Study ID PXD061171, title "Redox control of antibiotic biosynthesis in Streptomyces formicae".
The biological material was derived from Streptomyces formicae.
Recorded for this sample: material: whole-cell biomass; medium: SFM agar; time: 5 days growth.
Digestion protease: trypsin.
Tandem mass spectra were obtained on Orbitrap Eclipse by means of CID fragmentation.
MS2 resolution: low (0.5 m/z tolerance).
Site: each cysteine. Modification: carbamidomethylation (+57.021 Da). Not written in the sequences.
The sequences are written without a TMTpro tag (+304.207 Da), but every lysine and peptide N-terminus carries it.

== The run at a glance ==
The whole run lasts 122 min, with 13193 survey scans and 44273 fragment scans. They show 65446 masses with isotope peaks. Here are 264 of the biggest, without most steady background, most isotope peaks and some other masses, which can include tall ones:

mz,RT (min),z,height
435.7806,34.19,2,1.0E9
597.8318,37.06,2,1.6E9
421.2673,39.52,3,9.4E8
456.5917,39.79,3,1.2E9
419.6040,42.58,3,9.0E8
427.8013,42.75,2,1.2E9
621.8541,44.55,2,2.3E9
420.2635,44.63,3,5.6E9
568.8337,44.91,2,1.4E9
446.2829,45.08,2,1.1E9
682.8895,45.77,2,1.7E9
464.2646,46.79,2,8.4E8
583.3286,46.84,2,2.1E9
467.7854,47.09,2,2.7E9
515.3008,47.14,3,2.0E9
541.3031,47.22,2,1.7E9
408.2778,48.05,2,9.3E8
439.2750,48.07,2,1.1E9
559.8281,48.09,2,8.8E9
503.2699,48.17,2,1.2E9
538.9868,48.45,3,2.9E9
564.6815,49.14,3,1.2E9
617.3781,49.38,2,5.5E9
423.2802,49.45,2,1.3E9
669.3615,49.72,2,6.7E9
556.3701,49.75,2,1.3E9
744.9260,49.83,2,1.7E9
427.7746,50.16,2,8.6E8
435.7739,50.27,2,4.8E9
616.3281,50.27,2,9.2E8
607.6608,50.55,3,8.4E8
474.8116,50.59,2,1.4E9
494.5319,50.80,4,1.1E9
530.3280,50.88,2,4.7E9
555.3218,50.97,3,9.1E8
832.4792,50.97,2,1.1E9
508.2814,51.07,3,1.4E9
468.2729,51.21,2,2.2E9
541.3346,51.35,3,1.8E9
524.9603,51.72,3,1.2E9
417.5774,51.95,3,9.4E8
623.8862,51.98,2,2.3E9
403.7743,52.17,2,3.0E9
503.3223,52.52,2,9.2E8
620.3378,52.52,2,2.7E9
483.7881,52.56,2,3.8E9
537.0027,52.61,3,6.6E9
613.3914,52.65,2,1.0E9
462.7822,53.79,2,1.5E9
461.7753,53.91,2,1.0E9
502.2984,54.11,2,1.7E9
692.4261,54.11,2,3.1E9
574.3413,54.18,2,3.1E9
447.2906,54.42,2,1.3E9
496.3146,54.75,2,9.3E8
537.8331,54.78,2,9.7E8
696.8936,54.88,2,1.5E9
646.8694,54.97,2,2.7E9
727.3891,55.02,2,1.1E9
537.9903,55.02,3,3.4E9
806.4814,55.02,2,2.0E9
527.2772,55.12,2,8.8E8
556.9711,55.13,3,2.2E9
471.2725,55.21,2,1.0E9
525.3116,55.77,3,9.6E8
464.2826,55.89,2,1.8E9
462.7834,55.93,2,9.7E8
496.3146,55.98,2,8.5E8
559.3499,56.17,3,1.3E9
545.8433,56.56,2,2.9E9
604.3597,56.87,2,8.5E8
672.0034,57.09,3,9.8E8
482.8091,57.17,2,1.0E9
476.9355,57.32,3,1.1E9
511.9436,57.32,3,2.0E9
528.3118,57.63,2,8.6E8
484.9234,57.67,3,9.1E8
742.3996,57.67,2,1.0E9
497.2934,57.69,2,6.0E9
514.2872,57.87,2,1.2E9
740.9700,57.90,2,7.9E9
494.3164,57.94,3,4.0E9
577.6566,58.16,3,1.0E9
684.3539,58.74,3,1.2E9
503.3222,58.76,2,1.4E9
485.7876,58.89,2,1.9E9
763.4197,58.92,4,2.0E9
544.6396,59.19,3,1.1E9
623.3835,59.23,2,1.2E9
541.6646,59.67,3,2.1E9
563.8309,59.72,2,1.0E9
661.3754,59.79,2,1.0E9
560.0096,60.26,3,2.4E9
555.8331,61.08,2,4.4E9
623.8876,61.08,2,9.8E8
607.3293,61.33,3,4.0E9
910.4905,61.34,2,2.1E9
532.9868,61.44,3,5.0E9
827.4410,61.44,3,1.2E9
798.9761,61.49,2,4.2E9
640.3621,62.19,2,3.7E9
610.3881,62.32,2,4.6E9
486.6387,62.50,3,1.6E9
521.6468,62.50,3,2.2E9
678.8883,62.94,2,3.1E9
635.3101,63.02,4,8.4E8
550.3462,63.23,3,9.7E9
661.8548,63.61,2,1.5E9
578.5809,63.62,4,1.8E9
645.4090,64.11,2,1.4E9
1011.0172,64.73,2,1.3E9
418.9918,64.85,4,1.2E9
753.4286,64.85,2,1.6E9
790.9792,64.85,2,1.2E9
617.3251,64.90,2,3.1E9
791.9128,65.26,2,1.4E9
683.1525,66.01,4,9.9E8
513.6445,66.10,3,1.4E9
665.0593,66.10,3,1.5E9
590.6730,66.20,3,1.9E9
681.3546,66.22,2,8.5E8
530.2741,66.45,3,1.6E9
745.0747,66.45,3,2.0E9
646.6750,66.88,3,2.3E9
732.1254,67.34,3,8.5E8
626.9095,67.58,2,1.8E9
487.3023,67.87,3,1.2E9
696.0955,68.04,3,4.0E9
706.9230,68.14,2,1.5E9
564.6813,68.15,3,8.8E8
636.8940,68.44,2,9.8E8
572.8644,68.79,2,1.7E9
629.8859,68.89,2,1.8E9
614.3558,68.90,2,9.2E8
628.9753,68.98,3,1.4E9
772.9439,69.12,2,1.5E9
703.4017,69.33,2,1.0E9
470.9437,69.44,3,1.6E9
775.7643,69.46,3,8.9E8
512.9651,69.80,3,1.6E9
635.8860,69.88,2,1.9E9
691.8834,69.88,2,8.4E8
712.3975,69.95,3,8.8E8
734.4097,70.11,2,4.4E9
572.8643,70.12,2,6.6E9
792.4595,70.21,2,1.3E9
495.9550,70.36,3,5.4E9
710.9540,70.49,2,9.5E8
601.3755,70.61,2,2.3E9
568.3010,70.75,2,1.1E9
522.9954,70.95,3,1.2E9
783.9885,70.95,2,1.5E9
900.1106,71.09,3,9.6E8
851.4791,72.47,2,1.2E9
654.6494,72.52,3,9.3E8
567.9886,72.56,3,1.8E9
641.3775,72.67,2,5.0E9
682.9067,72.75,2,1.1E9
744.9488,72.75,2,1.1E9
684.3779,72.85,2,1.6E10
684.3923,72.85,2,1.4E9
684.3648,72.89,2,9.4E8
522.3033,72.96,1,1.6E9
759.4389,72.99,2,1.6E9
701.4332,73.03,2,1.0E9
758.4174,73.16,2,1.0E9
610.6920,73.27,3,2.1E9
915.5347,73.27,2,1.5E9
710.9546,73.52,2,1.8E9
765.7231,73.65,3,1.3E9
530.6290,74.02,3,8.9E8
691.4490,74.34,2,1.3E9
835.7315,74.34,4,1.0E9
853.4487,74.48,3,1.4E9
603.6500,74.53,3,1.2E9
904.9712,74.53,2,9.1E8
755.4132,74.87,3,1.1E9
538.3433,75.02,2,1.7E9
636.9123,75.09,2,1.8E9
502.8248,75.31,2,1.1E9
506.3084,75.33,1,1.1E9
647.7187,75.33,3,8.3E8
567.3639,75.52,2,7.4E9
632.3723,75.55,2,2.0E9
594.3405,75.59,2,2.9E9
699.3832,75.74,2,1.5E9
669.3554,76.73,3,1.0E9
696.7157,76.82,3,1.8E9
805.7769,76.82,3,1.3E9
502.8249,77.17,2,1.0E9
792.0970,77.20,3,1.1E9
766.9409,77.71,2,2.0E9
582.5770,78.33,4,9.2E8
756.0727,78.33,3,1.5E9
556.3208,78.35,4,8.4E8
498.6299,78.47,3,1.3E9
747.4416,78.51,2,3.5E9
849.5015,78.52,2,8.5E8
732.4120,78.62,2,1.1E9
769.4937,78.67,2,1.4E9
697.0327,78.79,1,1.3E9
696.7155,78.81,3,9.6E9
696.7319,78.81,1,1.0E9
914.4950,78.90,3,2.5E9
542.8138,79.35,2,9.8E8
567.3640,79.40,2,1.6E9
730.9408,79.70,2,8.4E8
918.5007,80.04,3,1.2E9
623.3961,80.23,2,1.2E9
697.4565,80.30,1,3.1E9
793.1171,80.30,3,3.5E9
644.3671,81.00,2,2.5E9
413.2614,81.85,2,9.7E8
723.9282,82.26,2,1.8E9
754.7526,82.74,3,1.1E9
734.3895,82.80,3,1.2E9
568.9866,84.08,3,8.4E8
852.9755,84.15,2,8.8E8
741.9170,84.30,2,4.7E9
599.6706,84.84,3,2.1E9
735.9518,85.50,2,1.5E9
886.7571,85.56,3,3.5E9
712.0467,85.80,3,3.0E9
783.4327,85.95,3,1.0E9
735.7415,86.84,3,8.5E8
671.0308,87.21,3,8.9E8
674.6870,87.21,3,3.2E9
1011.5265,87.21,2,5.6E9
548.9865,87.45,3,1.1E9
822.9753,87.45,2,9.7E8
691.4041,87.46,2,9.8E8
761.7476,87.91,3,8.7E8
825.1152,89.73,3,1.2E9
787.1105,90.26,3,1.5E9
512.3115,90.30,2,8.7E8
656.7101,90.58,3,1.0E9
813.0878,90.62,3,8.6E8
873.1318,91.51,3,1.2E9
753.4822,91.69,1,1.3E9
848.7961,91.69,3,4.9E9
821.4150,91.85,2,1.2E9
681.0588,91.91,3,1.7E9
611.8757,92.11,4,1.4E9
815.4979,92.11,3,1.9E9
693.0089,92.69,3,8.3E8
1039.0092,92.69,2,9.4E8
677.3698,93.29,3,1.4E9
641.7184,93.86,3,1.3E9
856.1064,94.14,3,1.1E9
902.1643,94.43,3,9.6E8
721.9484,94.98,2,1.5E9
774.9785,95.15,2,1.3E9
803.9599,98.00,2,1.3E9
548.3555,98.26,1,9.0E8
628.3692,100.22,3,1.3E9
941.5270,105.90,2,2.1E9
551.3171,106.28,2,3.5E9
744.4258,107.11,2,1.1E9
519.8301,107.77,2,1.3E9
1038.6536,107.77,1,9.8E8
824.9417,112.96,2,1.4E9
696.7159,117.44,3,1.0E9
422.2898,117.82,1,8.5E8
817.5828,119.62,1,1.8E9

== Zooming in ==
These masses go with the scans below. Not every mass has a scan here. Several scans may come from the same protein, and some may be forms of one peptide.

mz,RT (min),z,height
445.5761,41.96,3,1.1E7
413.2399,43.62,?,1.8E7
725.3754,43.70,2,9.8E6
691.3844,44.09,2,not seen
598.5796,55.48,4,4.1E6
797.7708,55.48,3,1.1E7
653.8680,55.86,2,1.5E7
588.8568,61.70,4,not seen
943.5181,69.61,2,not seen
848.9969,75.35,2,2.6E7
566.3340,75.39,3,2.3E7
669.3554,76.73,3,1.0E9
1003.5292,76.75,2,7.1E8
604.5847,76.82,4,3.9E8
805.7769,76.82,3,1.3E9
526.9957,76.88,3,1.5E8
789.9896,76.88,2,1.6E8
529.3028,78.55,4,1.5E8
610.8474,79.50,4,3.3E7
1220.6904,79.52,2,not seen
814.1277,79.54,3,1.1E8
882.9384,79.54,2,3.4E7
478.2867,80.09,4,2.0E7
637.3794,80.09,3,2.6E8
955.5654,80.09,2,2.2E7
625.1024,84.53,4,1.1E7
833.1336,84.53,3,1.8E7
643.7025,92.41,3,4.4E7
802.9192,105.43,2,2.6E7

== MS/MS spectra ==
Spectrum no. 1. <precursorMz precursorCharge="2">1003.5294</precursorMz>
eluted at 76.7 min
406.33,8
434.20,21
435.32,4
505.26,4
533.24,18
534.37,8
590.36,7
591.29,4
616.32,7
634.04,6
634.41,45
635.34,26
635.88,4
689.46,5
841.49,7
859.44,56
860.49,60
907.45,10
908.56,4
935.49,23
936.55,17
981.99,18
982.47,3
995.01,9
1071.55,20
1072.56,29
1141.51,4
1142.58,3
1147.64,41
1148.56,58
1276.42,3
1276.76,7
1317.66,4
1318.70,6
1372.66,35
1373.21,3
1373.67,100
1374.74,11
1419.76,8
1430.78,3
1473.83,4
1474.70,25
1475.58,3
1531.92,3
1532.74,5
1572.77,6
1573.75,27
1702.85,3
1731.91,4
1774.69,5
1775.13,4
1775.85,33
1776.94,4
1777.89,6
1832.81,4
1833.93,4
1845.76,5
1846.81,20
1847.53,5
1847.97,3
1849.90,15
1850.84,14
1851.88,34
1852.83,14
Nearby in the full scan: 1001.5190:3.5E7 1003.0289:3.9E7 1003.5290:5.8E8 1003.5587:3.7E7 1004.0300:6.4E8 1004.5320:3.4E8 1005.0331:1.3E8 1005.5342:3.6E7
Peptide candidates:
1) EVTPGFPDGLTIQDGR [0.99]
Source protein: Lipoprotein, putative (KY5_1926, A0A291Q681)
Ions assigned:
m/z 689.46: y6
m/z 859.44: y8
m/z 1071.55: y10
m/z 1372.66: y13
m/z 1473.83: y14
m/z 1572.77: y15
m/z 434.20: b1
m/z 533.24: b2
m/z 634.41: b3
m/z 935.49: b6
m/z 1147.64: b8
m/z 1317.66: b10
m/z 1531.92: b12
m/z 841.49: y8-H2O
m/z 616.32: b3-H2O
m/z 406.33: a1
m/z 505.26: a2
m/z 907.45: a6
m/z 435.32: b1 M+1
m/z 534.37: b2 M+1
m/z 936.55: b6 M+1

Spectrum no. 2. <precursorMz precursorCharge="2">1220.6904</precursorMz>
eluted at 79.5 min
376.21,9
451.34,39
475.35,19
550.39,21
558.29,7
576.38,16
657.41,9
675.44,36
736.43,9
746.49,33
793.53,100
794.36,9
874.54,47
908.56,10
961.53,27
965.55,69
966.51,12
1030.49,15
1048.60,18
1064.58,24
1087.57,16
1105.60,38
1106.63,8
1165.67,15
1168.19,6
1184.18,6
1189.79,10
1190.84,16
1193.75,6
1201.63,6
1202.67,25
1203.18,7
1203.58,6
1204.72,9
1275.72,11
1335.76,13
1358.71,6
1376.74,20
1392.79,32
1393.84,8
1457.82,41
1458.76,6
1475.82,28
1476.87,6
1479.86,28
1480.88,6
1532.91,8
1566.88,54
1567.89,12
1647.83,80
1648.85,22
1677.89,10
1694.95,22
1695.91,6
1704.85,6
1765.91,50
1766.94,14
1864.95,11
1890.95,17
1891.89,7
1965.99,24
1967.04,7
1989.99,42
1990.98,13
Peptide candidates:
1) AVTVAQSSGIGTVGDGWVK [0.99]
Source protein: Non-specific DNA-binding protein Dps / Iron-binding ferritin-like antioxidant protein / Ferroxidase (KY5_5884, A0A291QH19)
Ions assigned:
m/z 451.34: y1
m/z 550.39: y2
m/z 736.43: y3
m/z 793.53: y4
m/z 908.56: y5
m/z 965.55: y6
m/z 1064.58: y7
m/z 1165.67: y8
m/z 1335.76: y10
m/z 1392.79: y11
m/z 1479.86: y12
m/z 1566.88: y13
m/z 1694.95: y14
m/z 1765.91: y15
m/z 1864.95: y16
m/z 1965.99: y17
m/z 376.21: b1
m/z 475.35: b2
m/z 576.38: b3
m/z 675.44: b4
m/z 746.49: b5
m/z 874.54: b6
m/z 961.53: b7
m/z 1048.60: b8
m/z 1105.60: b9
m/z 1275.72: b11
m/z 1376.74: b12
m/z 1475.82: b13
m/z 1532.91: b14
m/z 1647.83: b15
m/z 1704.85: b16
m/z 1890.95: b17
m/z 1989.99: b18
m/z 1204.72: y9-H2O
m/z 1677.89: y14-NH3
m/z 558.29: b3-H2O
m/z 657.41: b4-H2O
m/z 1030.49: b8-H2O
m/z 1087.57: b9-H2O
m/z 1201.63: b10-NH3
m/z 1358.71: b12-H2O
m/z 1457.82: b13-H2O
m/z 794.36: y4 M+1
m/z 966.51: y6 M+1
m/z 1106.63: b9 M+1
m/z 1393.84: y11 M+1
m/z 1476.87: b13 M+1
m/z 1480.88: y12 M+1
m/z 1567.89: y13 M+1
m/z 1648.85: b15 M+1
m/z 1695.91: y14 M+1
m/z 1766.94: y15 M+1
m/z 1891.89: b17 M+1
m/z 1967.04: y17 M+1
m/z 1990.98: b18 M+1

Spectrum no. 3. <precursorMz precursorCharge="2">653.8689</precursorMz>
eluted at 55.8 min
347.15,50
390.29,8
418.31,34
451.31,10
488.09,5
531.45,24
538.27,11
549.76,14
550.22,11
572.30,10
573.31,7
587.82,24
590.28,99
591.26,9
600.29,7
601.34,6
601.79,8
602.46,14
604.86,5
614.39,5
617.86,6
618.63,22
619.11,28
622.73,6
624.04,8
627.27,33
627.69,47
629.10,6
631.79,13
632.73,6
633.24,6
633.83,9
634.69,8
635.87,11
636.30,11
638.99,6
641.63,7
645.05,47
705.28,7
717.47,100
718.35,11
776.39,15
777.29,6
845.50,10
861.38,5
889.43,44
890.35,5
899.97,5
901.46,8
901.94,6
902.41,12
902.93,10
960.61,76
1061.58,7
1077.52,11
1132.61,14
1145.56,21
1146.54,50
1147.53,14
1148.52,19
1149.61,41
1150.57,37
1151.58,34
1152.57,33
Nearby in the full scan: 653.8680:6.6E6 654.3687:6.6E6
Peptide candidates:
1) LLADQDTAR [0.99]
Source protein: Ascorbate-specific PTS system EIIA component (KY5_0277c, A0A291Q1B6)
Ions assigned:
m/z 347.15: y3
m/z 590.28: y5
m/z 705.28: y6
m/z 776.39: y7
m/z 889.43: y8
m/z 418.31: b1
m/z 531.45: b2
m/z 602.46: b3
m/z 717.47: b4
m/z 845.50: b5
m/z 960.61: b6
m/z 1061.58: b7
m/z 1132.61: b8
m/z 572.30: y5-H2O
m/z 390.29: a1
m/z 645.05: parent-H2O^2+
m/z 591.26: y5 M+1
m/z 718.35: b4 M+1
m/z 777.29: y7 M+1
m/z 890.35: y8 M+1

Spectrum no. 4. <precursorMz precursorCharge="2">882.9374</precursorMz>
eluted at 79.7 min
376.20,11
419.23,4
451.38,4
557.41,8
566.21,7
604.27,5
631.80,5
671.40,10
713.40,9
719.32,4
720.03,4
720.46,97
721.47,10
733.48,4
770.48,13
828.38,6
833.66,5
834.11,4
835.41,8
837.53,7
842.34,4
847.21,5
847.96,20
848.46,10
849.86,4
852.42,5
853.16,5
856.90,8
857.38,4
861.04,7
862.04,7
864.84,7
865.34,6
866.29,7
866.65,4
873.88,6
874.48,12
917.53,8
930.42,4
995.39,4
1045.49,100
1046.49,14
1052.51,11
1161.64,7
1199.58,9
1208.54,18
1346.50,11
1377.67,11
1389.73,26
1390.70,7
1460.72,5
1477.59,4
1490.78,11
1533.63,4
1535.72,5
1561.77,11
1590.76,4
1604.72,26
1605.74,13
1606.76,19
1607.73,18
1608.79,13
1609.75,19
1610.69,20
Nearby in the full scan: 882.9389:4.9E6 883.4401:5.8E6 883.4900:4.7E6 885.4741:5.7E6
Peptide candidates:
1) NFFGCDYPTALR [0.99]
Source protein: Terpene synthase (KY5_6300, A0A291QID3)
Ions assigned:
m/z 557.41: y5
m/z 720.46: y6
m/z 835.41: y7
m/z 995.39: y8
m/z 1052.51: y9
m/z 1199.58: y10
m/z 1346.50: y11
m/z 419.23: b1
m/z 566.21: b2
m/z 713.40: b3
m/z 770.48: b4
m/z 930.42: b5
m/z 1045.49: b6
m/z 1208.54: b7
m/z 1477.59: b10
m/z 1590.76: b11
m/z 1460.72: b10-NH3
m/z 873.88: parent-H2O^2+
m/z 721.47: y6 M+1
m/z 1046.49: b6 M+1

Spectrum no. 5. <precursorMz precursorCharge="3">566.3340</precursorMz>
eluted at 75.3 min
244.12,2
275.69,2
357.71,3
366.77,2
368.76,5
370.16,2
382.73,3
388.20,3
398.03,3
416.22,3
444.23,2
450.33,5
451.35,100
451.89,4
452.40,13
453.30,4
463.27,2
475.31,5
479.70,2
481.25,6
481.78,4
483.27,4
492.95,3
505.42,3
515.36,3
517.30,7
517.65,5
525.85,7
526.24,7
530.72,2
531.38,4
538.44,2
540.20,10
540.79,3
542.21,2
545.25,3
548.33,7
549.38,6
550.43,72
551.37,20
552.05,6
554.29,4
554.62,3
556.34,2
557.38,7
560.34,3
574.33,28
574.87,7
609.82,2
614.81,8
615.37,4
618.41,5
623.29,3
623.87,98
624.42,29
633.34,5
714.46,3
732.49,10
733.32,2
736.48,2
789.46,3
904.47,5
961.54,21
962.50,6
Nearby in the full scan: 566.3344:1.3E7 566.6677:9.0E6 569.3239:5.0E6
Against scan 2, this peptide measures about 743.39 Da lighter. Shared peaks include scan 2's y1, y2 and y3. Moved by the same mass: that scan's b12 to 633.34 (b4 here), b13 to 732.49 (b5 here), b14 to 789.46 (b6 here), b15 to 904.47 (b7 here), b16 to 961.54 (b8 here).
Peptide candidates:
1) GIGTVGDGWVK [0.99]
Source protein: Non-specific DNA-binding protein Dps / Iron-binding ferritin-like antioxidant protein / Ferroxidase (KY5_5884, A0A291QH19)
Ions assigned:
m/z 451.35: y1
m/z 550.43: y2
m/z 736.48: y3
m/z 483.27: y6^2+
m/z 475.31: b2
m/z 633.34: b4
m/z 732.49: b5
m/z 366.77: b5^2+
m/z 789.46: b6
m/z 904.47: b7
m/z 961.54: b8
m/z 481.25: b8^2+
m/z 623.87: b10^2+
m/z 714.46: b5-H2O
m/z 614.81: b10-H2O^2+
m/z 574.33: b9^2+ or y8-H2O^2+
m/z 551.37: y2 M+1
m/z 733.32: b5 M+1
m/z 962.50: b8 M+1

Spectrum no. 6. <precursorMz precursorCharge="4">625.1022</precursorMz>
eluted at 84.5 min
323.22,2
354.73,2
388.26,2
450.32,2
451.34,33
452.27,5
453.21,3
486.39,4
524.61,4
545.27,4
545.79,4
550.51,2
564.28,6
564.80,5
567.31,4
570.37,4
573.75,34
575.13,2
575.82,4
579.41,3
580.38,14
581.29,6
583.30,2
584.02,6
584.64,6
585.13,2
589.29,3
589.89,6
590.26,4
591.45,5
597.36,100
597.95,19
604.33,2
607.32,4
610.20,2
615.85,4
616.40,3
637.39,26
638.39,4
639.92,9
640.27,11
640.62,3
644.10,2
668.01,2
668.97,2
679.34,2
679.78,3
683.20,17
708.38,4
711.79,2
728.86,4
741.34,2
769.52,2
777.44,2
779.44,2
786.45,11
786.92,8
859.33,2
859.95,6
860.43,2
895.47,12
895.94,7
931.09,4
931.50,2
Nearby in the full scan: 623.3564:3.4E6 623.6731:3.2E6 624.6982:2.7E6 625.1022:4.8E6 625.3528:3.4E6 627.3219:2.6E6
Peptide candidates:
1) KWAEAYVDFAAGEK [0.99]
Source protein: Fumarate/succinate/L-aspartate dehydrogenase (KY5_1540c, A0A291Q4V1)
Ions assigned:
m/z 451.34: y1
m/z 580.38: y2
m/z 637.39: y3
m/z 708.38: y4
m/z 597.95: b5^2+
m/z 786.45: b8^2+
m/z 931.09: b11^2+
m/z 895.47: b10^2+ or a2
m/z 452.27: y1 M+1
m/z 581.29: y2 M+1
m/z 638.39: y3 M+1

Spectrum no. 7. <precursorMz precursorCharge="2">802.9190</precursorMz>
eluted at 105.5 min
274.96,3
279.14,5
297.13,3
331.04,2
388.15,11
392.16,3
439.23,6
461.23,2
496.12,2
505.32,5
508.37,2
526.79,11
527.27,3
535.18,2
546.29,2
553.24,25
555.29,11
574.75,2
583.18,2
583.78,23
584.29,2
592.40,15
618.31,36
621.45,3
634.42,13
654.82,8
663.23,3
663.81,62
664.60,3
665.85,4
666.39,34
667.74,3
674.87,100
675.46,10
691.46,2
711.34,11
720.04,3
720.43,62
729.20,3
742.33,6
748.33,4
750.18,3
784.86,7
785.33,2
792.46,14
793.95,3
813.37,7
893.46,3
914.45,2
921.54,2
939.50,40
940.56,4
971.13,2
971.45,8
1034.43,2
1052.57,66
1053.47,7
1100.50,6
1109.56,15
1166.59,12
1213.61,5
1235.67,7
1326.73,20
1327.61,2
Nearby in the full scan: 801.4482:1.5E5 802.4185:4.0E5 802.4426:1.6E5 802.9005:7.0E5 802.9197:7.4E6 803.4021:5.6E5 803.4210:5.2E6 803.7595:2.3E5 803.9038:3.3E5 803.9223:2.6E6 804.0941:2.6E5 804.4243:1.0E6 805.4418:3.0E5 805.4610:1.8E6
Peptide candidates:
1) SLEGTFLGGCLF [0.50]
2) SLEGTFLGGCIF [0.50]
I/L variants: identical fragment masses.
Source protein: Fumarate/succinate/L-aspartate dehydrogenase (KY5_1540c, A0A291Q4V1)
Ions assigned for the first candidate:
m/z 279.14: y2
m/z 439.23: y3
m/z 496.12: y4
m/z 553.24: y5
m/z 666.39: y6
m/z 813.37: y7
m/z 914.45: y8
m/z 971.45: y9
m/z 1100.50: y10
m/z 1213.61: y11
m/z 392.16: b1
m/z 505.32: b2
m/z 634.42: b3
m/z 691.46: b4
m/z 792.46: b5
m/z 939.50: b6
m/z 1052.57: b7
m/z 1109.56: b8
m/z 1166.59: b9
m/z 1326.73: b10
m/z 535.18: y5-H2O
m/z 921.54: b6-H2O
m/z 793.95: parent-H2O^2+
m/z 940.56: b6 M+1
m/z 1053.47: b7 M+1
m/z 1327.61: b10 M+1

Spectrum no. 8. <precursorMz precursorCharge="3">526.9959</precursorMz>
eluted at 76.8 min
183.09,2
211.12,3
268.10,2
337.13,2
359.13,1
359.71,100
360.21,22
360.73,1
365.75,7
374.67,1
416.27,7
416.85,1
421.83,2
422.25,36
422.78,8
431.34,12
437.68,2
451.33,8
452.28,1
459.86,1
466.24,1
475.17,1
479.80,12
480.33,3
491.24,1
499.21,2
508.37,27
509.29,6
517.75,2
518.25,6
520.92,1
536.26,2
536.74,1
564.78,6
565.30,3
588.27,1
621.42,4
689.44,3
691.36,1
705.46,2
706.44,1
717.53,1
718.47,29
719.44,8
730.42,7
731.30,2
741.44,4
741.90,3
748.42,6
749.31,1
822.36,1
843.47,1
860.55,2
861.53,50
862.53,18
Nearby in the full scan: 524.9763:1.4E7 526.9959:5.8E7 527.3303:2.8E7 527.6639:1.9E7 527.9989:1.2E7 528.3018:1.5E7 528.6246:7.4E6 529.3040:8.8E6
Peptide candidates:
1) DQLSLPLGK [0.99]
Source protein: Putative membrane protein (KY5_2011c, A0A291Q5N9)
Ions assigned:
m/z 451.33: y1
m/z 508.37: y2
m/z 621.42: y3
m/z 718.47: y4
m/z 359.71: y4^2+
m/z 416.27: y5^2+
m/z 748.42: b4
m/z 861.53: b5
m/z 431.34: b5^2+
m/z 479.80: b6^2+
m/z 564.78: b8^2+
m/z 730.42: b4-H2O
m/z 365.75: b4-H2O^2+
m/z 422.25: b5-H2O^2+
m/z 452.28: y1 M+1
m/z 509.29: y2 M+1
m/z 719.44: y4 M+1
m/z 731.30: b4-H2O M+1
m/z 749.31: b4 M+1
m/z 862.53: b5 M+1

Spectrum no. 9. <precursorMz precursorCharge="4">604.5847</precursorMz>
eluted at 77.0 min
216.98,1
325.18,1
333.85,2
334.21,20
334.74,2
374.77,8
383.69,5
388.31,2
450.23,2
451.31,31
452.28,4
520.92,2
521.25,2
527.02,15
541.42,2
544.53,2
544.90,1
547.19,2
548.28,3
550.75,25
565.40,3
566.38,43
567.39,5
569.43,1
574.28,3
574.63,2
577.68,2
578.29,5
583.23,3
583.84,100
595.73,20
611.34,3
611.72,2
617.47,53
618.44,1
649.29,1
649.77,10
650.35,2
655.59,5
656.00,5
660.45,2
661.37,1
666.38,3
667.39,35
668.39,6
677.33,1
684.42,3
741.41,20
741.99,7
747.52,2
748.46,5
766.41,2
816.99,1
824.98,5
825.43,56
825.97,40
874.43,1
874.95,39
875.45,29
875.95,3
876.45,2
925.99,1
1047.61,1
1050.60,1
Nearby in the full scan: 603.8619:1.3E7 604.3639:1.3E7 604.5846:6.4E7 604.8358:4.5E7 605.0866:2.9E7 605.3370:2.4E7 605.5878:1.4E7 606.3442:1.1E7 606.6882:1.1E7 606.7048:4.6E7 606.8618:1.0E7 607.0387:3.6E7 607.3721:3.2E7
Peptide candidates:
1) LFFGTERPDGGPAVTDK [0.99]
Source protein: Lipoprotein, putative (KY5_1926, A0A291Q681)
Ions assigned:
m/z 451.31: y1
m/z 566.38: y2
m/z 667.39: y3
m/z 334.21: y3^2+
m/z 766.41: y4
m/z 383.69: y4^2+
m/z 565.40: b2
m/z 578.29: b7^2+
m/z 741.41: b11^2+
m/z 825.43: b13^2+
m/z 874.95: b14^2+
m/z 650.35: y3-NH3
m/z 748.46: y4-H2O
m/z 452.28: y1 M+1
m/z 567.39: y2 M+1
m/z 668.39: y3 M+1

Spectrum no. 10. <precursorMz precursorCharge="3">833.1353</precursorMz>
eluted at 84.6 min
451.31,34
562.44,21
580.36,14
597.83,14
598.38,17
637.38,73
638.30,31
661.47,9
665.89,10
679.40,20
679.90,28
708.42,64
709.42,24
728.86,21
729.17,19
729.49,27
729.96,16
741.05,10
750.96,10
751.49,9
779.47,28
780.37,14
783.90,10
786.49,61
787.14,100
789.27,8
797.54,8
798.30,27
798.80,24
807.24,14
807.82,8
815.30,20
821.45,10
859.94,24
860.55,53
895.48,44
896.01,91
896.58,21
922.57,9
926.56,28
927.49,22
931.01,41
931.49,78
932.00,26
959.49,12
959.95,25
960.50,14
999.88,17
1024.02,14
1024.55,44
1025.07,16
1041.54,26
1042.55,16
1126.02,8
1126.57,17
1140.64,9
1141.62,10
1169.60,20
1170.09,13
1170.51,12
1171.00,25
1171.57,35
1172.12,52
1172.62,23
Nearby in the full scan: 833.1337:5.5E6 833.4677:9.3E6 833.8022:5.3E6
Same neutral mass as scan 6, in a different charge state and at about the same time. Shared peaks include that scan's b5^2+, b8^2+, b11^2+, y1, y2, y3 and y4.
Peptide candidates:
1) KWAEAYVDFAAGEK [0.99]
Source protein: Fumarate/succinate/L-aspartate dehydrogenase (KY5_1540c, A0A291Q4V1)
Ions assigned:
m/z 451.31: y1
m/z 580.36: y2
m/z 637.38: y3
m/z 708.42: y4
m/z 779.47: y5
m/z 926.56: y6
m/z 1041.54: y7
m/z 1140.64: y8
m/z 597.83: b5^2+
m/z 728.86: b7^2+
m/z 786.49: b8^2+
m/z 859.94: b9^2+
m/z 895.48: b10^2+
m/z 931.49: b11^2+
m/z 959.49: b12^2+
m/z 1024.02: b13^2+
m/z 638.30: y3 M+1
m/z 709.42: y4 M+1
m/z 780.37: y5 M+1
m/z 1042.55: y7 M+1

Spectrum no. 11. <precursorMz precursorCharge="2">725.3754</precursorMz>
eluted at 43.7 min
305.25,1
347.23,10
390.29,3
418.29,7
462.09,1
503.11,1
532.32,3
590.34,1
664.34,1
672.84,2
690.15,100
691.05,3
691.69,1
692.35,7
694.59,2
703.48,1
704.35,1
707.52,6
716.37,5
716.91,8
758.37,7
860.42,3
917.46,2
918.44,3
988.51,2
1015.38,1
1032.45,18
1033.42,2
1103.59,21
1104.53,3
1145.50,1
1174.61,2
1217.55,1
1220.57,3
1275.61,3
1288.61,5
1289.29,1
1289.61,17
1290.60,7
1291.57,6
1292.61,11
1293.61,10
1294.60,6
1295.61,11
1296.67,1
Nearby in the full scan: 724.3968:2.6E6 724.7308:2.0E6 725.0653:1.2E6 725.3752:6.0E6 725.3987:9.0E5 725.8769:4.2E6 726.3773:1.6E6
Peptide candidates:
1) INCPAGADATR [0.99]
Source protein: Hydride transferase 1 (KY5_0706, A0A291Q2M9)
Ions assigned:
m/z 347.23: y3
m/z 758.37: y8
m/z 918.44: y9
m/z 1032.45: y10
m/z 418.29: b1
m/z 532.32: b2
m/z 692.35: b3
m/z 860.42: b5
m/z 917.46: b6
m/z 988.51: b7
m/z 1103.59: b8
m/z 1174.61: b9
m/z 1275.61: b10
m/z 390.29: a1
m/z 664.34: a3
m/z 716.37: parent-H2O^2+
m/z 1033.42: y10 M+1
m/z 1104.53: b8 M+1

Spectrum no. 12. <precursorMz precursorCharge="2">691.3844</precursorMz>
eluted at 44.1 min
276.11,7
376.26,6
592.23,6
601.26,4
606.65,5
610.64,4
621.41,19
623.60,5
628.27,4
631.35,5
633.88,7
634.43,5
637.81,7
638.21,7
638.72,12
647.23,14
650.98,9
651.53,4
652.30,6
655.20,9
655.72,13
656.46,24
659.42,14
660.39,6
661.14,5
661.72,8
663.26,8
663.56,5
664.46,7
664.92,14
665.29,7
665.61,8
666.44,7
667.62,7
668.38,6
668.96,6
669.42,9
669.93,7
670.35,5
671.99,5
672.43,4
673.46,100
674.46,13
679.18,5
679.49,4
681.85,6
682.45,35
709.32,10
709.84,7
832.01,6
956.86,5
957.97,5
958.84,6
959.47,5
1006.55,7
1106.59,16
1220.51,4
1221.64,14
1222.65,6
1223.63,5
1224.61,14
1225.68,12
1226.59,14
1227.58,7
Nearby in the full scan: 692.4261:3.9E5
Peptide candidates: not identified

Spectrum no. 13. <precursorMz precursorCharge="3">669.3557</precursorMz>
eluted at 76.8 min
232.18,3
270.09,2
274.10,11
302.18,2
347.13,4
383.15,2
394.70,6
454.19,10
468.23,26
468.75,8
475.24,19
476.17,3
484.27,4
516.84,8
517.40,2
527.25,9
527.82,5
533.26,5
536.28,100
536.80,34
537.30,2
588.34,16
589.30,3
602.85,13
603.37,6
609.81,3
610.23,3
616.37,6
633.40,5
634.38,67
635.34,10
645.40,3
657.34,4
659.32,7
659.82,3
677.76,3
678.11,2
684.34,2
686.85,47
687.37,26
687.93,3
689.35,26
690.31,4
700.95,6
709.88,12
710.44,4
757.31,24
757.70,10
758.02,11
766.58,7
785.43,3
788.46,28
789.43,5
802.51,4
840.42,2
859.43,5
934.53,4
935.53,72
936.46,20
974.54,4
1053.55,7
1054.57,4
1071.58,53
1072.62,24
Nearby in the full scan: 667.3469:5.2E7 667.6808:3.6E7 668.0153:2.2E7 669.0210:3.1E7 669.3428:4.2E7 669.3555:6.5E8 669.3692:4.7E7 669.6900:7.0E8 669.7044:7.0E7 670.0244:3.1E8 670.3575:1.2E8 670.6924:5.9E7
Same neutral mass as scan 1, in a different charge state and at about the same time. The peaks in common include that scan's b2, b3, b6, y6, y8 and y10.
Peptide candidates:
1) EVTPGFPDGLTIQDGR [0.99]
Source protein: Lipoprotein, putative (KY5_1926, A0A291Q681)
Ions assigned:
m/z 232.18: y2
m/z 347.13: y3
m/z 475.24: y4
m/z 588.34: y5
m/z 689.35: y6
m/z 802.51: y7
m/z 859.43: y8
m/z 974.54: y9
m/z 1071.58: y10
m/z 536.28: y10^2+
m/z 609.81: y11^2+
m/z 686.85: y13^2+
m/z 533.26: b2
m/z 634.38: b3
m/z 788.46: b5
m/z 935.53: b6
m/z 468.23: b6^2+
m/z 602.85: b9^2+
m/z 659.32: b10^2+
m/z 709.88: b11^2+
m/z 766.58: b12^2+
m/z 785.43: y7-NH3
m/z 1053.55: y10-H2O
m/z 527.25: y10-H2O^2+
m/z 616.37: b3-H2O
m/z 757.70: b12-H2O^2+
m/z 476.17: y4 M+1
m/z 589.30: y5 M+1
m/z 635.34: b3 M+1
m/z 690.31: y6 M+1
m/z 789.43: b5 M+1
m/z 936.46: b6 M+1
m/z 1072.62: y10 M+1

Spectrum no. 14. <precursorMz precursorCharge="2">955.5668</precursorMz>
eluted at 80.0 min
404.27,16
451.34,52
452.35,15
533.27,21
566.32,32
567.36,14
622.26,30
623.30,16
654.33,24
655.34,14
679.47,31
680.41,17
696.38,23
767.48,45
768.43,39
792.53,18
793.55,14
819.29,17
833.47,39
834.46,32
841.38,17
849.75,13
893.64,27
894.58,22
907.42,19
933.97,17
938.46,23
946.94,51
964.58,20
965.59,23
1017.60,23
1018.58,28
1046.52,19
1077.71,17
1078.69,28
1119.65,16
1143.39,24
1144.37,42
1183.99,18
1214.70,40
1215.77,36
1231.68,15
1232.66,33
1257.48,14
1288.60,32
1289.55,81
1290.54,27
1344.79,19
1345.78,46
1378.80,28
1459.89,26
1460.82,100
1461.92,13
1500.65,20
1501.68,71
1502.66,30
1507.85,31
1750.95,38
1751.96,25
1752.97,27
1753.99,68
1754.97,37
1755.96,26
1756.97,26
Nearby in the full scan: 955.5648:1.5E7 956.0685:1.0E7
Peptide candidates:
1) VEYHLATLIDK [0.99]
Source protein: Putative membrane protein (KY5_2011c, A0A291Q5N9)
Ions assigned:
m/z 451.34: y1
m/z 566.32: y2
m/z 679.47: y3
m/z 792.53: y4
m/z 893.64: y5
m/z 964.58: y6
m/z 1077.71: y7
m/z 1214.70: y8
m/z 404.27: b1
m/z 533.27: b2
m/z 696.38: b3
m/z 833.47: b4
m/z 1017.60: b6
m/z 1231.68: b8
m/z 1344.79: b9
m/z 1459.89: b10
m/z 946.94: parent-H2O^2+
m/z 452.35: y1 M+1
m/z 567.36: y2 M+1
m/z 680.41: y3 M+1
m/z 1215.77: y8 M+1

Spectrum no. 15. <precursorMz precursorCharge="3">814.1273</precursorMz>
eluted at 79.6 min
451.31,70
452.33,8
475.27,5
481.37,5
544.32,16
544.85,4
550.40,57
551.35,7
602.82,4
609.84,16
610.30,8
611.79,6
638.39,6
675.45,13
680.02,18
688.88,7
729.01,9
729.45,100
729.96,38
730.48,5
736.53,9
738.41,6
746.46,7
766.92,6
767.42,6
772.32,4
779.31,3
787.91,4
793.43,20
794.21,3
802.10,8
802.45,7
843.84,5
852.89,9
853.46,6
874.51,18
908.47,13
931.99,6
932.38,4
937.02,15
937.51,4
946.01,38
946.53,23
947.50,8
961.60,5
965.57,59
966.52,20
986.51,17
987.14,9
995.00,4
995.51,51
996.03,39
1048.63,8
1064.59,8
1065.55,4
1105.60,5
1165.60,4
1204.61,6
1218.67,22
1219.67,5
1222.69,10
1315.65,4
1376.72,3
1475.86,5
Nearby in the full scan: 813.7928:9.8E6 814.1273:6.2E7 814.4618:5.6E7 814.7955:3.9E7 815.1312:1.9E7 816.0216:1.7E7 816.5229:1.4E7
Same neutral mass as scan 2, at another charge and at about the same time. Shared peaks include scan 2's y1, y2, y3, y4, y5, y6, y7 and y8.
Peptide candidates:
1) AVTVAQSSGIGTVGDGWVK [0.99]
Source protein: Non-specific DNA-binding protein Dps / Iron-binding ferritin-like antioxidant protein / Ferroxidase (KY5_5884, A0A291QH19)
Ions assigned:
m/z 451.31: y1
m/z 550.40: y2
m/z 736.53: y3
m/z 793.43: y4
m/z 908.47: y5
m/z 965.57: y6
m/z 1064.59: y7
m/z 1165.60: y8
m/z 1222.69: y9
m/z 611.79: y9^2+
m/z 475.27: b2
m/z 675.45: b4
m/z 746.46: b5
m/z 874.51: b6
m/z 961.60: b7
m/z 1048.63: b8
m/z 1105.60: b9
m/z 1218.67: b10
m/z 609.84: b10^2+
m/z 638.39: b11^2+
m/z 1376.72: b12
m/z 1475.86: b13
m/z 738.41: b13^2+
m/z 766.92: b14^2+
m/z 852.89: b16^2+
m/z 946.01: b17^2+
m/z 995.51: b18^2+
m/z 602.82: y9-H2O^2+
m/z 544.32: b9-H2O^2+
m/z 680.02: b12-H2O^2+
m/z 729.45: b13-H2O^2+
m/z 937.02: b17-H2O^2+
m/z 986.51: b18-H2O^2+
m/z 452.33: y1 M+1
m/z 551.35: y2 M+1
m/z 966.52: y6 M+1
m/z 1065.55: y7 M+1
m/z 1219.67: b10 M+1

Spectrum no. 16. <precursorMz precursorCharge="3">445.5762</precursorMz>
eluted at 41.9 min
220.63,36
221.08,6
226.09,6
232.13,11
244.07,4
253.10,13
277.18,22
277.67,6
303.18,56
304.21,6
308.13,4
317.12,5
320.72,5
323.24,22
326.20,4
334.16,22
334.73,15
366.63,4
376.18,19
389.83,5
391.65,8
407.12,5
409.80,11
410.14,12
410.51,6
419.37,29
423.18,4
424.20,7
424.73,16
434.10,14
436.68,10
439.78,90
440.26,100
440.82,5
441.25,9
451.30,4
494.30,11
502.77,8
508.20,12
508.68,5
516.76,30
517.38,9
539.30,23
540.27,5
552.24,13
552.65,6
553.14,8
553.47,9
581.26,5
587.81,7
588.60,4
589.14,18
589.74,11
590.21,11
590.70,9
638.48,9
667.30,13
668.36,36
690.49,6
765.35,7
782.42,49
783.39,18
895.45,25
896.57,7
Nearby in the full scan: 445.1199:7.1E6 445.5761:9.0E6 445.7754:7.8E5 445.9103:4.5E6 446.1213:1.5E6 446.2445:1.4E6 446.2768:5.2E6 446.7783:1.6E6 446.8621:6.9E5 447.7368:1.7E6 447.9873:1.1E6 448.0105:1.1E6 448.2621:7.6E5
Peptide candidates:
1) AYENLHAGR [0.99]
Source protein: alcohol dehydrogenase (KY5_0916c, A0A291Q389)
Ions assigned:
m/z 232.13: y2
m/z 303.18: y3
m/z 440.26: y4
m/z 220.63: y4^2+
m/z 277.18: y5^2+
m/z 667.30: y6
m/z 334.16: y6^2+
m/z 376.18: b1
m/z 539.30: b2
m/z 668.36: b3
m/z 782.42: b4
m/z 391.65: b4^2+
m/z 895.45: b5
m/z 516.76: b6^2+
m/z 552.24: b7^2+
m/z 423.18: y4-NH3
m/z 765.35: b4-NH3
m/z 439.78: parent-H2O^3+
m/z 540.27: b2 M+1
m/z 783.39: b4 M+1
m/z 896.57: b5 M+1

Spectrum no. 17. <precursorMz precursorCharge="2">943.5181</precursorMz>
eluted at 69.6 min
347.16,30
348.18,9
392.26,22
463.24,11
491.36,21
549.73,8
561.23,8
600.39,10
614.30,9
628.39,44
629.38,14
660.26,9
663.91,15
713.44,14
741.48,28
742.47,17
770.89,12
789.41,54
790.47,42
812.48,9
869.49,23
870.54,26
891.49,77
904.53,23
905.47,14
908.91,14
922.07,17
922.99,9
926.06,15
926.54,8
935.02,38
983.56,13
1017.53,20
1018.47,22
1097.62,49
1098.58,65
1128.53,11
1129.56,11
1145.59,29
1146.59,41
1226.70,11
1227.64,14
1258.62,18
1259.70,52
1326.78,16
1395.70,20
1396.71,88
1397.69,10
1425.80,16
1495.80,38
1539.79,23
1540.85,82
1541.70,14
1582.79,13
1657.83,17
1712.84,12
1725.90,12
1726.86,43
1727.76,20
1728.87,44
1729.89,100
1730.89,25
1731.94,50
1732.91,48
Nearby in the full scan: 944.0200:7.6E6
Peptide candidates:
1) SVHLQLDEVVDTAR [0.99]
Source protein: Non-specific DNA-binding protein Dps / Iron-binding ferritin-like antioxidant protein / Ferroxidase (KY5_5884, A0A291QH19)
Ions assigned:
m/z 347.16: y3
m/z 561.23: y5
m/z 660.26: y6
m/z 789.41: y7
m/z 904.53: y8
m/z 1017.53: y9
m/z 1145.59: y10
m/z 1258.62: y11
m/z 1395.70: y12
m/z 392.26: b1
m/z 491.36: b2
m/z 628.39: b3
m/z 741.48: b4
m/z 869.49: b5
m/z 1097.62: b7
m/z 1226.70: b8
m/z 1539.79: b11
m/z 1128.53: y10-NH3
m/z 463.24: a2
m/z 600.39: a3
m/z 713.44: a4
m/z 629.38: b3 M+1
m/z 742.47: b4 M+1
m/z 905.47: y8 M+1

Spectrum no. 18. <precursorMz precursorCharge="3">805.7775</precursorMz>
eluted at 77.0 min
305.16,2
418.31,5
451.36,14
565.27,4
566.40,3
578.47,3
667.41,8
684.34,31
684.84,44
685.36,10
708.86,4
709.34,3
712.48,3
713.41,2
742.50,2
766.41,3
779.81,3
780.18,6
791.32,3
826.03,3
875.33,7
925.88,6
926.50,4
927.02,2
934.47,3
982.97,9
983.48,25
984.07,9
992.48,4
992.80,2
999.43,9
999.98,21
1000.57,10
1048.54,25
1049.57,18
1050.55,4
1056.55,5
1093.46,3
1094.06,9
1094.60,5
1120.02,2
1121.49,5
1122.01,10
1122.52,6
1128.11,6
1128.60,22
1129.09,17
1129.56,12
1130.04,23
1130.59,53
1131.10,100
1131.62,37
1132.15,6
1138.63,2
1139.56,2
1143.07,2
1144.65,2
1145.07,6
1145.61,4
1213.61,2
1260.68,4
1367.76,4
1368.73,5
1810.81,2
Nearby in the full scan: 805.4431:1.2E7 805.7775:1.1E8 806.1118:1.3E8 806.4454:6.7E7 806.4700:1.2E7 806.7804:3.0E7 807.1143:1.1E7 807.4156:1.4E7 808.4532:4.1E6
Same neutral mass as scan 9, in a different charge state and at about the same time. Recurring here: that scan's b2, b7^2+, b14^2+, y1, y3 and y4.
Peptide candidates:
1) LFFGTERPDGGPAVTDK [0.99]
Source protein: Lipoprotein, putative (KY5_1926, A0A291Q681)
Ions assigned:
m/z 451.36: y1
m/z 667.41: y3
m/z 766.41: y4
m/z 934.47: y6
m/z 1048.54: y8
m/z 1260.68: y10
m/z 708.86: y11^2+
m/z 999.98: y16^2+
m/z 418.31: b1
m/z 565.27: b2
m/z 712.48: b3
m/z 578.47: b7^2+
m/z 1367.76: b9
m/z 684.84: b9^2+
m/z 875.33: b14^2+
m/z 983.48: b16^2+
m/z 1145.61: y9-H2O
m/z 1138.63: b7-NH3
m/z 1049.57: y8 M+1
m/z 1368.73: b9 M+1

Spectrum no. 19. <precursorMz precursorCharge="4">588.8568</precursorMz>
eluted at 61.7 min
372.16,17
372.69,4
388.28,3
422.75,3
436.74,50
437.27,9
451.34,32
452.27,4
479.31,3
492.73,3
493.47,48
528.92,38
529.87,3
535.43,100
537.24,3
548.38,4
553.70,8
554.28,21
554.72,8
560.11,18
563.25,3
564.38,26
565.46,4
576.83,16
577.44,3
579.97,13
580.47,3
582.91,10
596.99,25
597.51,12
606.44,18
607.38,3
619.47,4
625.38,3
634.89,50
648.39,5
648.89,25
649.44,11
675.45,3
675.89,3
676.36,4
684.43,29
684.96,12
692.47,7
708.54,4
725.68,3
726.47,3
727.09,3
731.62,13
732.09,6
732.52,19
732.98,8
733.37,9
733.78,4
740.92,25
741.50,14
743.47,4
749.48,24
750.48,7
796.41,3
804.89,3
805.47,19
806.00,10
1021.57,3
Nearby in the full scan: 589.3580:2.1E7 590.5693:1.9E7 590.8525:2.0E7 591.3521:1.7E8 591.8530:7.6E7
Peptide candidates:
1) STIHELADKGQLK [0.99]
Source protein: Putative membrane protein (KY5_2011c, A0A291Q5N9)
Ions assigned:
m/z 451.34: y1
m/z 564.38: y2
m/z 692.47: y3
m/z 749.48: y4
m/z 648.89: y6^2+
m/z 684.43: y7^2+
m/z 740.92: y8^2+
m/z 805.47: y9^2+
m/z 606.44: b3
m/z 743.47: b4
m/z 372.16: b4^2+
m/z 436.74: b5^2+
m/z 493.47: b6^2+
m/z 528.92: b7^2+
m/z 535.43: b9^3+
m/z 634.89: b12^3+
m/z 452.27: y1 M+1
m/z 565.46: y2 M+1
m/z 607.38: b3 M+1
m/z 750.48: y4 M+1

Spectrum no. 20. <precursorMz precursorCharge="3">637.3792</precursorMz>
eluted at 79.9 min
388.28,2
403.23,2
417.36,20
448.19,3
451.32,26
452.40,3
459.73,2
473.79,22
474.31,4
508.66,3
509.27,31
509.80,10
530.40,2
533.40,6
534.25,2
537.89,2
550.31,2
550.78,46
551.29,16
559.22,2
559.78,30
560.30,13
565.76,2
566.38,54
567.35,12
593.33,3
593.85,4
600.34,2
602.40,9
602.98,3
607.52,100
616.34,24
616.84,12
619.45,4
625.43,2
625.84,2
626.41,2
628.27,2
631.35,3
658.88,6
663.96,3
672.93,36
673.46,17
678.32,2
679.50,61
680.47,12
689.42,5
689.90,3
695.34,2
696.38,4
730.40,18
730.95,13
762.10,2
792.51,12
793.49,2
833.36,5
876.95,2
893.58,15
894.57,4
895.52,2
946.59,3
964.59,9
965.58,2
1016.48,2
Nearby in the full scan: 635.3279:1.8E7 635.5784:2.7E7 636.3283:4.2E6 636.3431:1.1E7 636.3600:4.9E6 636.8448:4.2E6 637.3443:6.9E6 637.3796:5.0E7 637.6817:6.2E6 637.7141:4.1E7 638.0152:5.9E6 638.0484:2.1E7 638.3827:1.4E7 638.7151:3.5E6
The same neutral mass as scan 14, at another charge and at about the same time. Shared peaks include scan 14's b3, b4, y1, y2, y3, y4, y5 and y6.
Peptide candidates:
1) VEYHLATLIDK [0.99]
Source protein: Putative membrane protein (KY5_2011c, A0A291Q5N9)
Ions assigned:
m/z 451.32: y1
m/z 566.38: y2
m/z 679.50: y3
m/z 792.51: y4
m/z 893.58: y5
m/z 964.59: y6
m/z 689.42: y9^2+
m/z 533.40: b2
m/z 696.38: b3
m/z 833.36: b4
m/z 417.36: b4^2+
m/z 946.59: b5
m/z 509.27: b6^2+
m/z 559.78: b7^2+
m/z 616.34: b8^2+
m/z 672.93: b9^2+
m/z 730.40: b10^2+
m/z 550.78: b7-H2O^2+
m/z 473.79: b5^2+ or y6-H2O^2+
m/z 452.40: y1 M+1
m/z 534.25: b2 M+1
m/z 567.35: y2 M+1
m/z 680.47: y3 M+1
m/z 793.49: y4 M+1
m/z 894.57: y5 M+1
m/z 965.58: y6 M+1

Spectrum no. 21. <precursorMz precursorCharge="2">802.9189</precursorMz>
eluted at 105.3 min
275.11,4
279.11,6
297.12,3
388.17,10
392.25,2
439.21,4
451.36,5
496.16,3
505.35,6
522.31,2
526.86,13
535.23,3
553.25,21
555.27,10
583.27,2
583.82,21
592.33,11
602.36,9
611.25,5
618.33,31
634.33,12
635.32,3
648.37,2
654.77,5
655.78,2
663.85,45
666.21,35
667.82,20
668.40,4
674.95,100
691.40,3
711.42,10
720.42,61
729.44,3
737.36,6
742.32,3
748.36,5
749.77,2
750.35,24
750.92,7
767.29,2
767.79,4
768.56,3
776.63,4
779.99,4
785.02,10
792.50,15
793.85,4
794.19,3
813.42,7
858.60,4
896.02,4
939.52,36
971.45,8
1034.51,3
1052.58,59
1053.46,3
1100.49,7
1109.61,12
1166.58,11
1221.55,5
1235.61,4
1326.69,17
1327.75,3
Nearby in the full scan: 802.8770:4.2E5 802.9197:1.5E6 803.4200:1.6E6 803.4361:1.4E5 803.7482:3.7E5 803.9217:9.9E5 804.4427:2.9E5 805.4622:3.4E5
Peptide candidates:
1) SLEGTFLGGCLF [0.50]
2) SLEGTFLGGCIF [0.50]
I/L variants: identical fragment masses.
Source protein: Fumarate/succinate/L-aspartate dehydrogenase (KY5_1540c, A0A291Q4V1)
Ions assigned for the first candidate:
m/z 279.11: y2
m/z 439.21: y3
m/z 496.16: y4
m/z 553.25: y5
m/z 666.21: y6
m/z 813.42: y7
m/z 971.45: y9
m/z 1100.49: y10
m/z 392.25: b1
m/z 505.35: b2
m/z 634.33: b3
m/z 691.40: b4
m/z 792.50: b5
m/z 939.52: b6
m/z 1052.58: b7
m/z 1109.61: b8
m/z 1166.58: b9
m/z 1326.69: b10
m/z 535.23: y5-H2O
m/z 1034.51: b7-H2O
m/z 635.32: b3 M+1
m/z 1053.46: b7 M+1
m/z 1327.75: b10 M+1

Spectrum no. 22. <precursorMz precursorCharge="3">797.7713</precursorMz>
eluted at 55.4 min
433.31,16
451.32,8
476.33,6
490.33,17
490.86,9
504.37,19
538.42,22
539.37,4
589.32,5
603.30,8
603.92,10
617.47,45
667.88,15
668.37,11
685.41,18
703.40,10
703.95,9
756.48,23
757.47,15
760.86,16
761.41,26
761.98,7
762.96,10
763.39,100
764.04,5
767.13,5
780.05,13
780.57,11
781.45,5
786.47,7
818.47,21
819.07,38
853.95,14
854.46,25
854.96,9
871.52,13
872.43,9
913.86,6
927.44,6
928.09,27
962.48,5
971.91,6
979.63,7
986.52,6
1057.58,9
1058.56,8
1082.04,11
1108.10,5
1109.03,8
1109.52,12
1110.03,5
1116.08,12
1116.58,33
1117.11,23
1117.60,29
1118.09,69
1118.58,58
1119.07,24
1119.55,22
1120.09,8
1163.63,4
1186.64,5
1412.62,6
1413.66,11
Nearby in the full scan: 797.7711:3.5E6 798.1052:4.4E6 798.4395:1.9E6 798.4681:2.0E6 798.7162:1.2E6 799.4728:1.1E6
Peptide candidates:
1) KNQPEEADDAFSK [0.99]
Source protein: Putative membrane protein (KY5_2011c, A0A291Q5N9)
Ions assigned:
m/z 451.32: y1
m/z 538.42: y2
m/z 685.41: y3
m/z 756.48: y4
m/z 871.52: y5
m/z 986.52: y6
m/z 1057.58: y7
m/z 1186.64: y8
m/z 1412.62: y10
m/z 979.63: b3
m/z 490.33: b3^2+
m/z 603.30: b5^2+
m/z 667.88: b6^2+
m/z 703.40: b7^2+
m/z 761.41: b8^2+
m/z 818.47: b9^2+
m/z 853.95: b10^2+
m/z 927.44: b11^2+
m/z 433.31: y1-H2O
m/z 539.37: y2 M+1
m/z 757.47: y4 M+1
m/z 872.43: y5 M+1

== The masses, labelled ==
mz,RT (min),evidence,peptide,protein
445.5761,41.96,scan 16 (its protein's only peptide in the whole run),AYENLHAGR,alcohol dehydrogenase (A0A291Q389) (rests on one peptide)
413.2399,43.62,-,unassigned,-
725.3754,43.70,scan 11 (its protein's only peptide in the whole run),INCPAGADATR,Hydride transferase 1 (A0A291Q2M9) (rests on one peptide)
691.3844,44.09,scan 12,unassigned,-
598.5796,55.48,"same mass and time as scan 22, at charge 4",KNQPEEADDAFSK,Putative membrane protein (A0A291Q5N9)
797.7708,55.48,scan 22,KNQPEEADDAFSK,Putative membrane protein (A0A291Q5N9)
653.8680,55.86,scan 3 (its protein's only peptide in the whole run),LLADQDTAR,Ascorbate-specific PTS system EIIA component (A0A291Q1B6) (rests on one peptide)
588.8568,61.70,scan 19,STIHELADKGQLK,Putative membrane protein (A0A291Q5N9)
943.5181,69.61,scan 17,SVHLQLDEVVDTAR,Non-specific DNA-binding protein Dps / Iron-binding ferritin-like antioxidant protein / Ferroxidase (A0A291QH19)
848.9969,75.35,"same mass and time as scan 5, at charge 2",GIGTVGDGWVK,Non-specific DNA-binding protein Dps / Iron-binding ferritin-like antioxidant protein / Ferroxidase (A0A291QH19)
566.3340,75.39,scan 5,GIGTVGDGWVK,Non-specific DNA-binding protein Dps / Iron-binding ferritin-like antioxidant protein / Ferroxidase (A0A291QH19)
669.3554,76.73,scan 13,EVTPGFPDGLTIQDGR,"Lipoprotein, putative (A0A291Q681)"
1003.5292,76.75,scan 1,EVTPGFPDGLTIQDGR,"Lipoprotein, putative (A0A291Q681)"
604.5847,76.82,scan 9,LFFGTERPDGGPAVTDK,"Lipoprotein, putative (A0A291Q681)"
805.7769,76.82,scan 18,LFFGTERPDGGPAVTDK,"Lipoprotein, putative (A0A291Q681)"
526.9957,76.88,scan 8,DQLSLPLGK,Putative membrane protein (A0A291Q5N9)
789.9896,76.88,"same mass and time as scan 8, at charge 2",DQLSLPLGK,Putative membrane protein (A0A291Q5N9)
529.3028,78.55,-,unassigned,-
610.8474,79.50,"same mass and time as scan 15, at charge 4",AVTVAQSSGIGTVGDGWVK,Non-specific DNA-binding protein Dps / Iron-binding ferritin-like antioxidant protein / Ferroxidase (A0A291QH19)
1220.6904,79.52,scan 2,AVTVAQSSGIGTVGDGWVK,Non-specific DNA-binding protein Dps / Iron-binding ferritin-like antioxidant protein / Ferroxidase (A0A291QH19)
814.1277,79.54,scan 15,AVTVAQSSGIGTVGDGWVK,Non-specific DNA-binding protein Dps / Iron-binding ferritin-like antioxidant protein / Ferroxidase (A0A291QH19)
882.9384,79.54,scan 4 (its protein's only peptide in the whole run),NFFGCDYPTALR,Terpene synthase (A0A291QID3) (rests on one peptide)
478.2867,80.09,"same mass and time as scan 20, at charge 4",VEYHLATLIDK,Putative membrane protein (A0A291Q5N9)
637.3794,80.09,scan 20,VEYHLATLIDK,Putative membrane protein (A0A291Q5N9)
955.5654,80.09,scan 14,VEYHLATLIDK,Putative membrane protein (A0A291Q5N9)
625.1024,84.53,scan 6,KWAEAYVDFAAGEK,Fumarate/succinate/L-aspartate dehydrogenase (A0A291Q4V1)
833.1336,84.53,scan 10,KWAEAYVDFAAGEK,Fumarate/succinate/L-aspartate dehydrogenase (A0A291Q4V1)
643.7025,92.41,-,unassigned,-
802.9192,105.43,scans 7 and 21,SLEGTFLGGCLF (I or L uncertain),Fumarate/succinate/L-aspartate dehydrogenase (A0A291Q4V1)

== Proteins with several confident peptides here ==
- Scans 1, 9, 13 and 18: 2 peptides of Lipoprotein, putative (KY5_1926, A0A291Q681). These scans cover residues 61-77 and 86-101 of its 162 residues.
- Scans 2, 5, 15 and 17: 3 peptides of Non-specific DNA-binding protein Dps / Iron-binding ferritin-like antioxidant protein / Ferroxidase (KY5_5884, A0A291QH19). These scans cover residues 48-61 and 82-100 of its 156 residues.
- Scans 6, 7, 10 and 21: 2 peptides of Fumarate/succinate/L-aspartate dehydrogenase (KY5_1540c, A0A291Q4V1). These scans cover residues 92-105 and 526-537 of its 551 residues.
- Scans 8, 14, 19, 20 and 22: 4 peptides of Putative membrane protein (KY5_2011c, A0A291Q5N9). These scans cover residues 79-87, 114-137 and 169-181 of its 261 residues.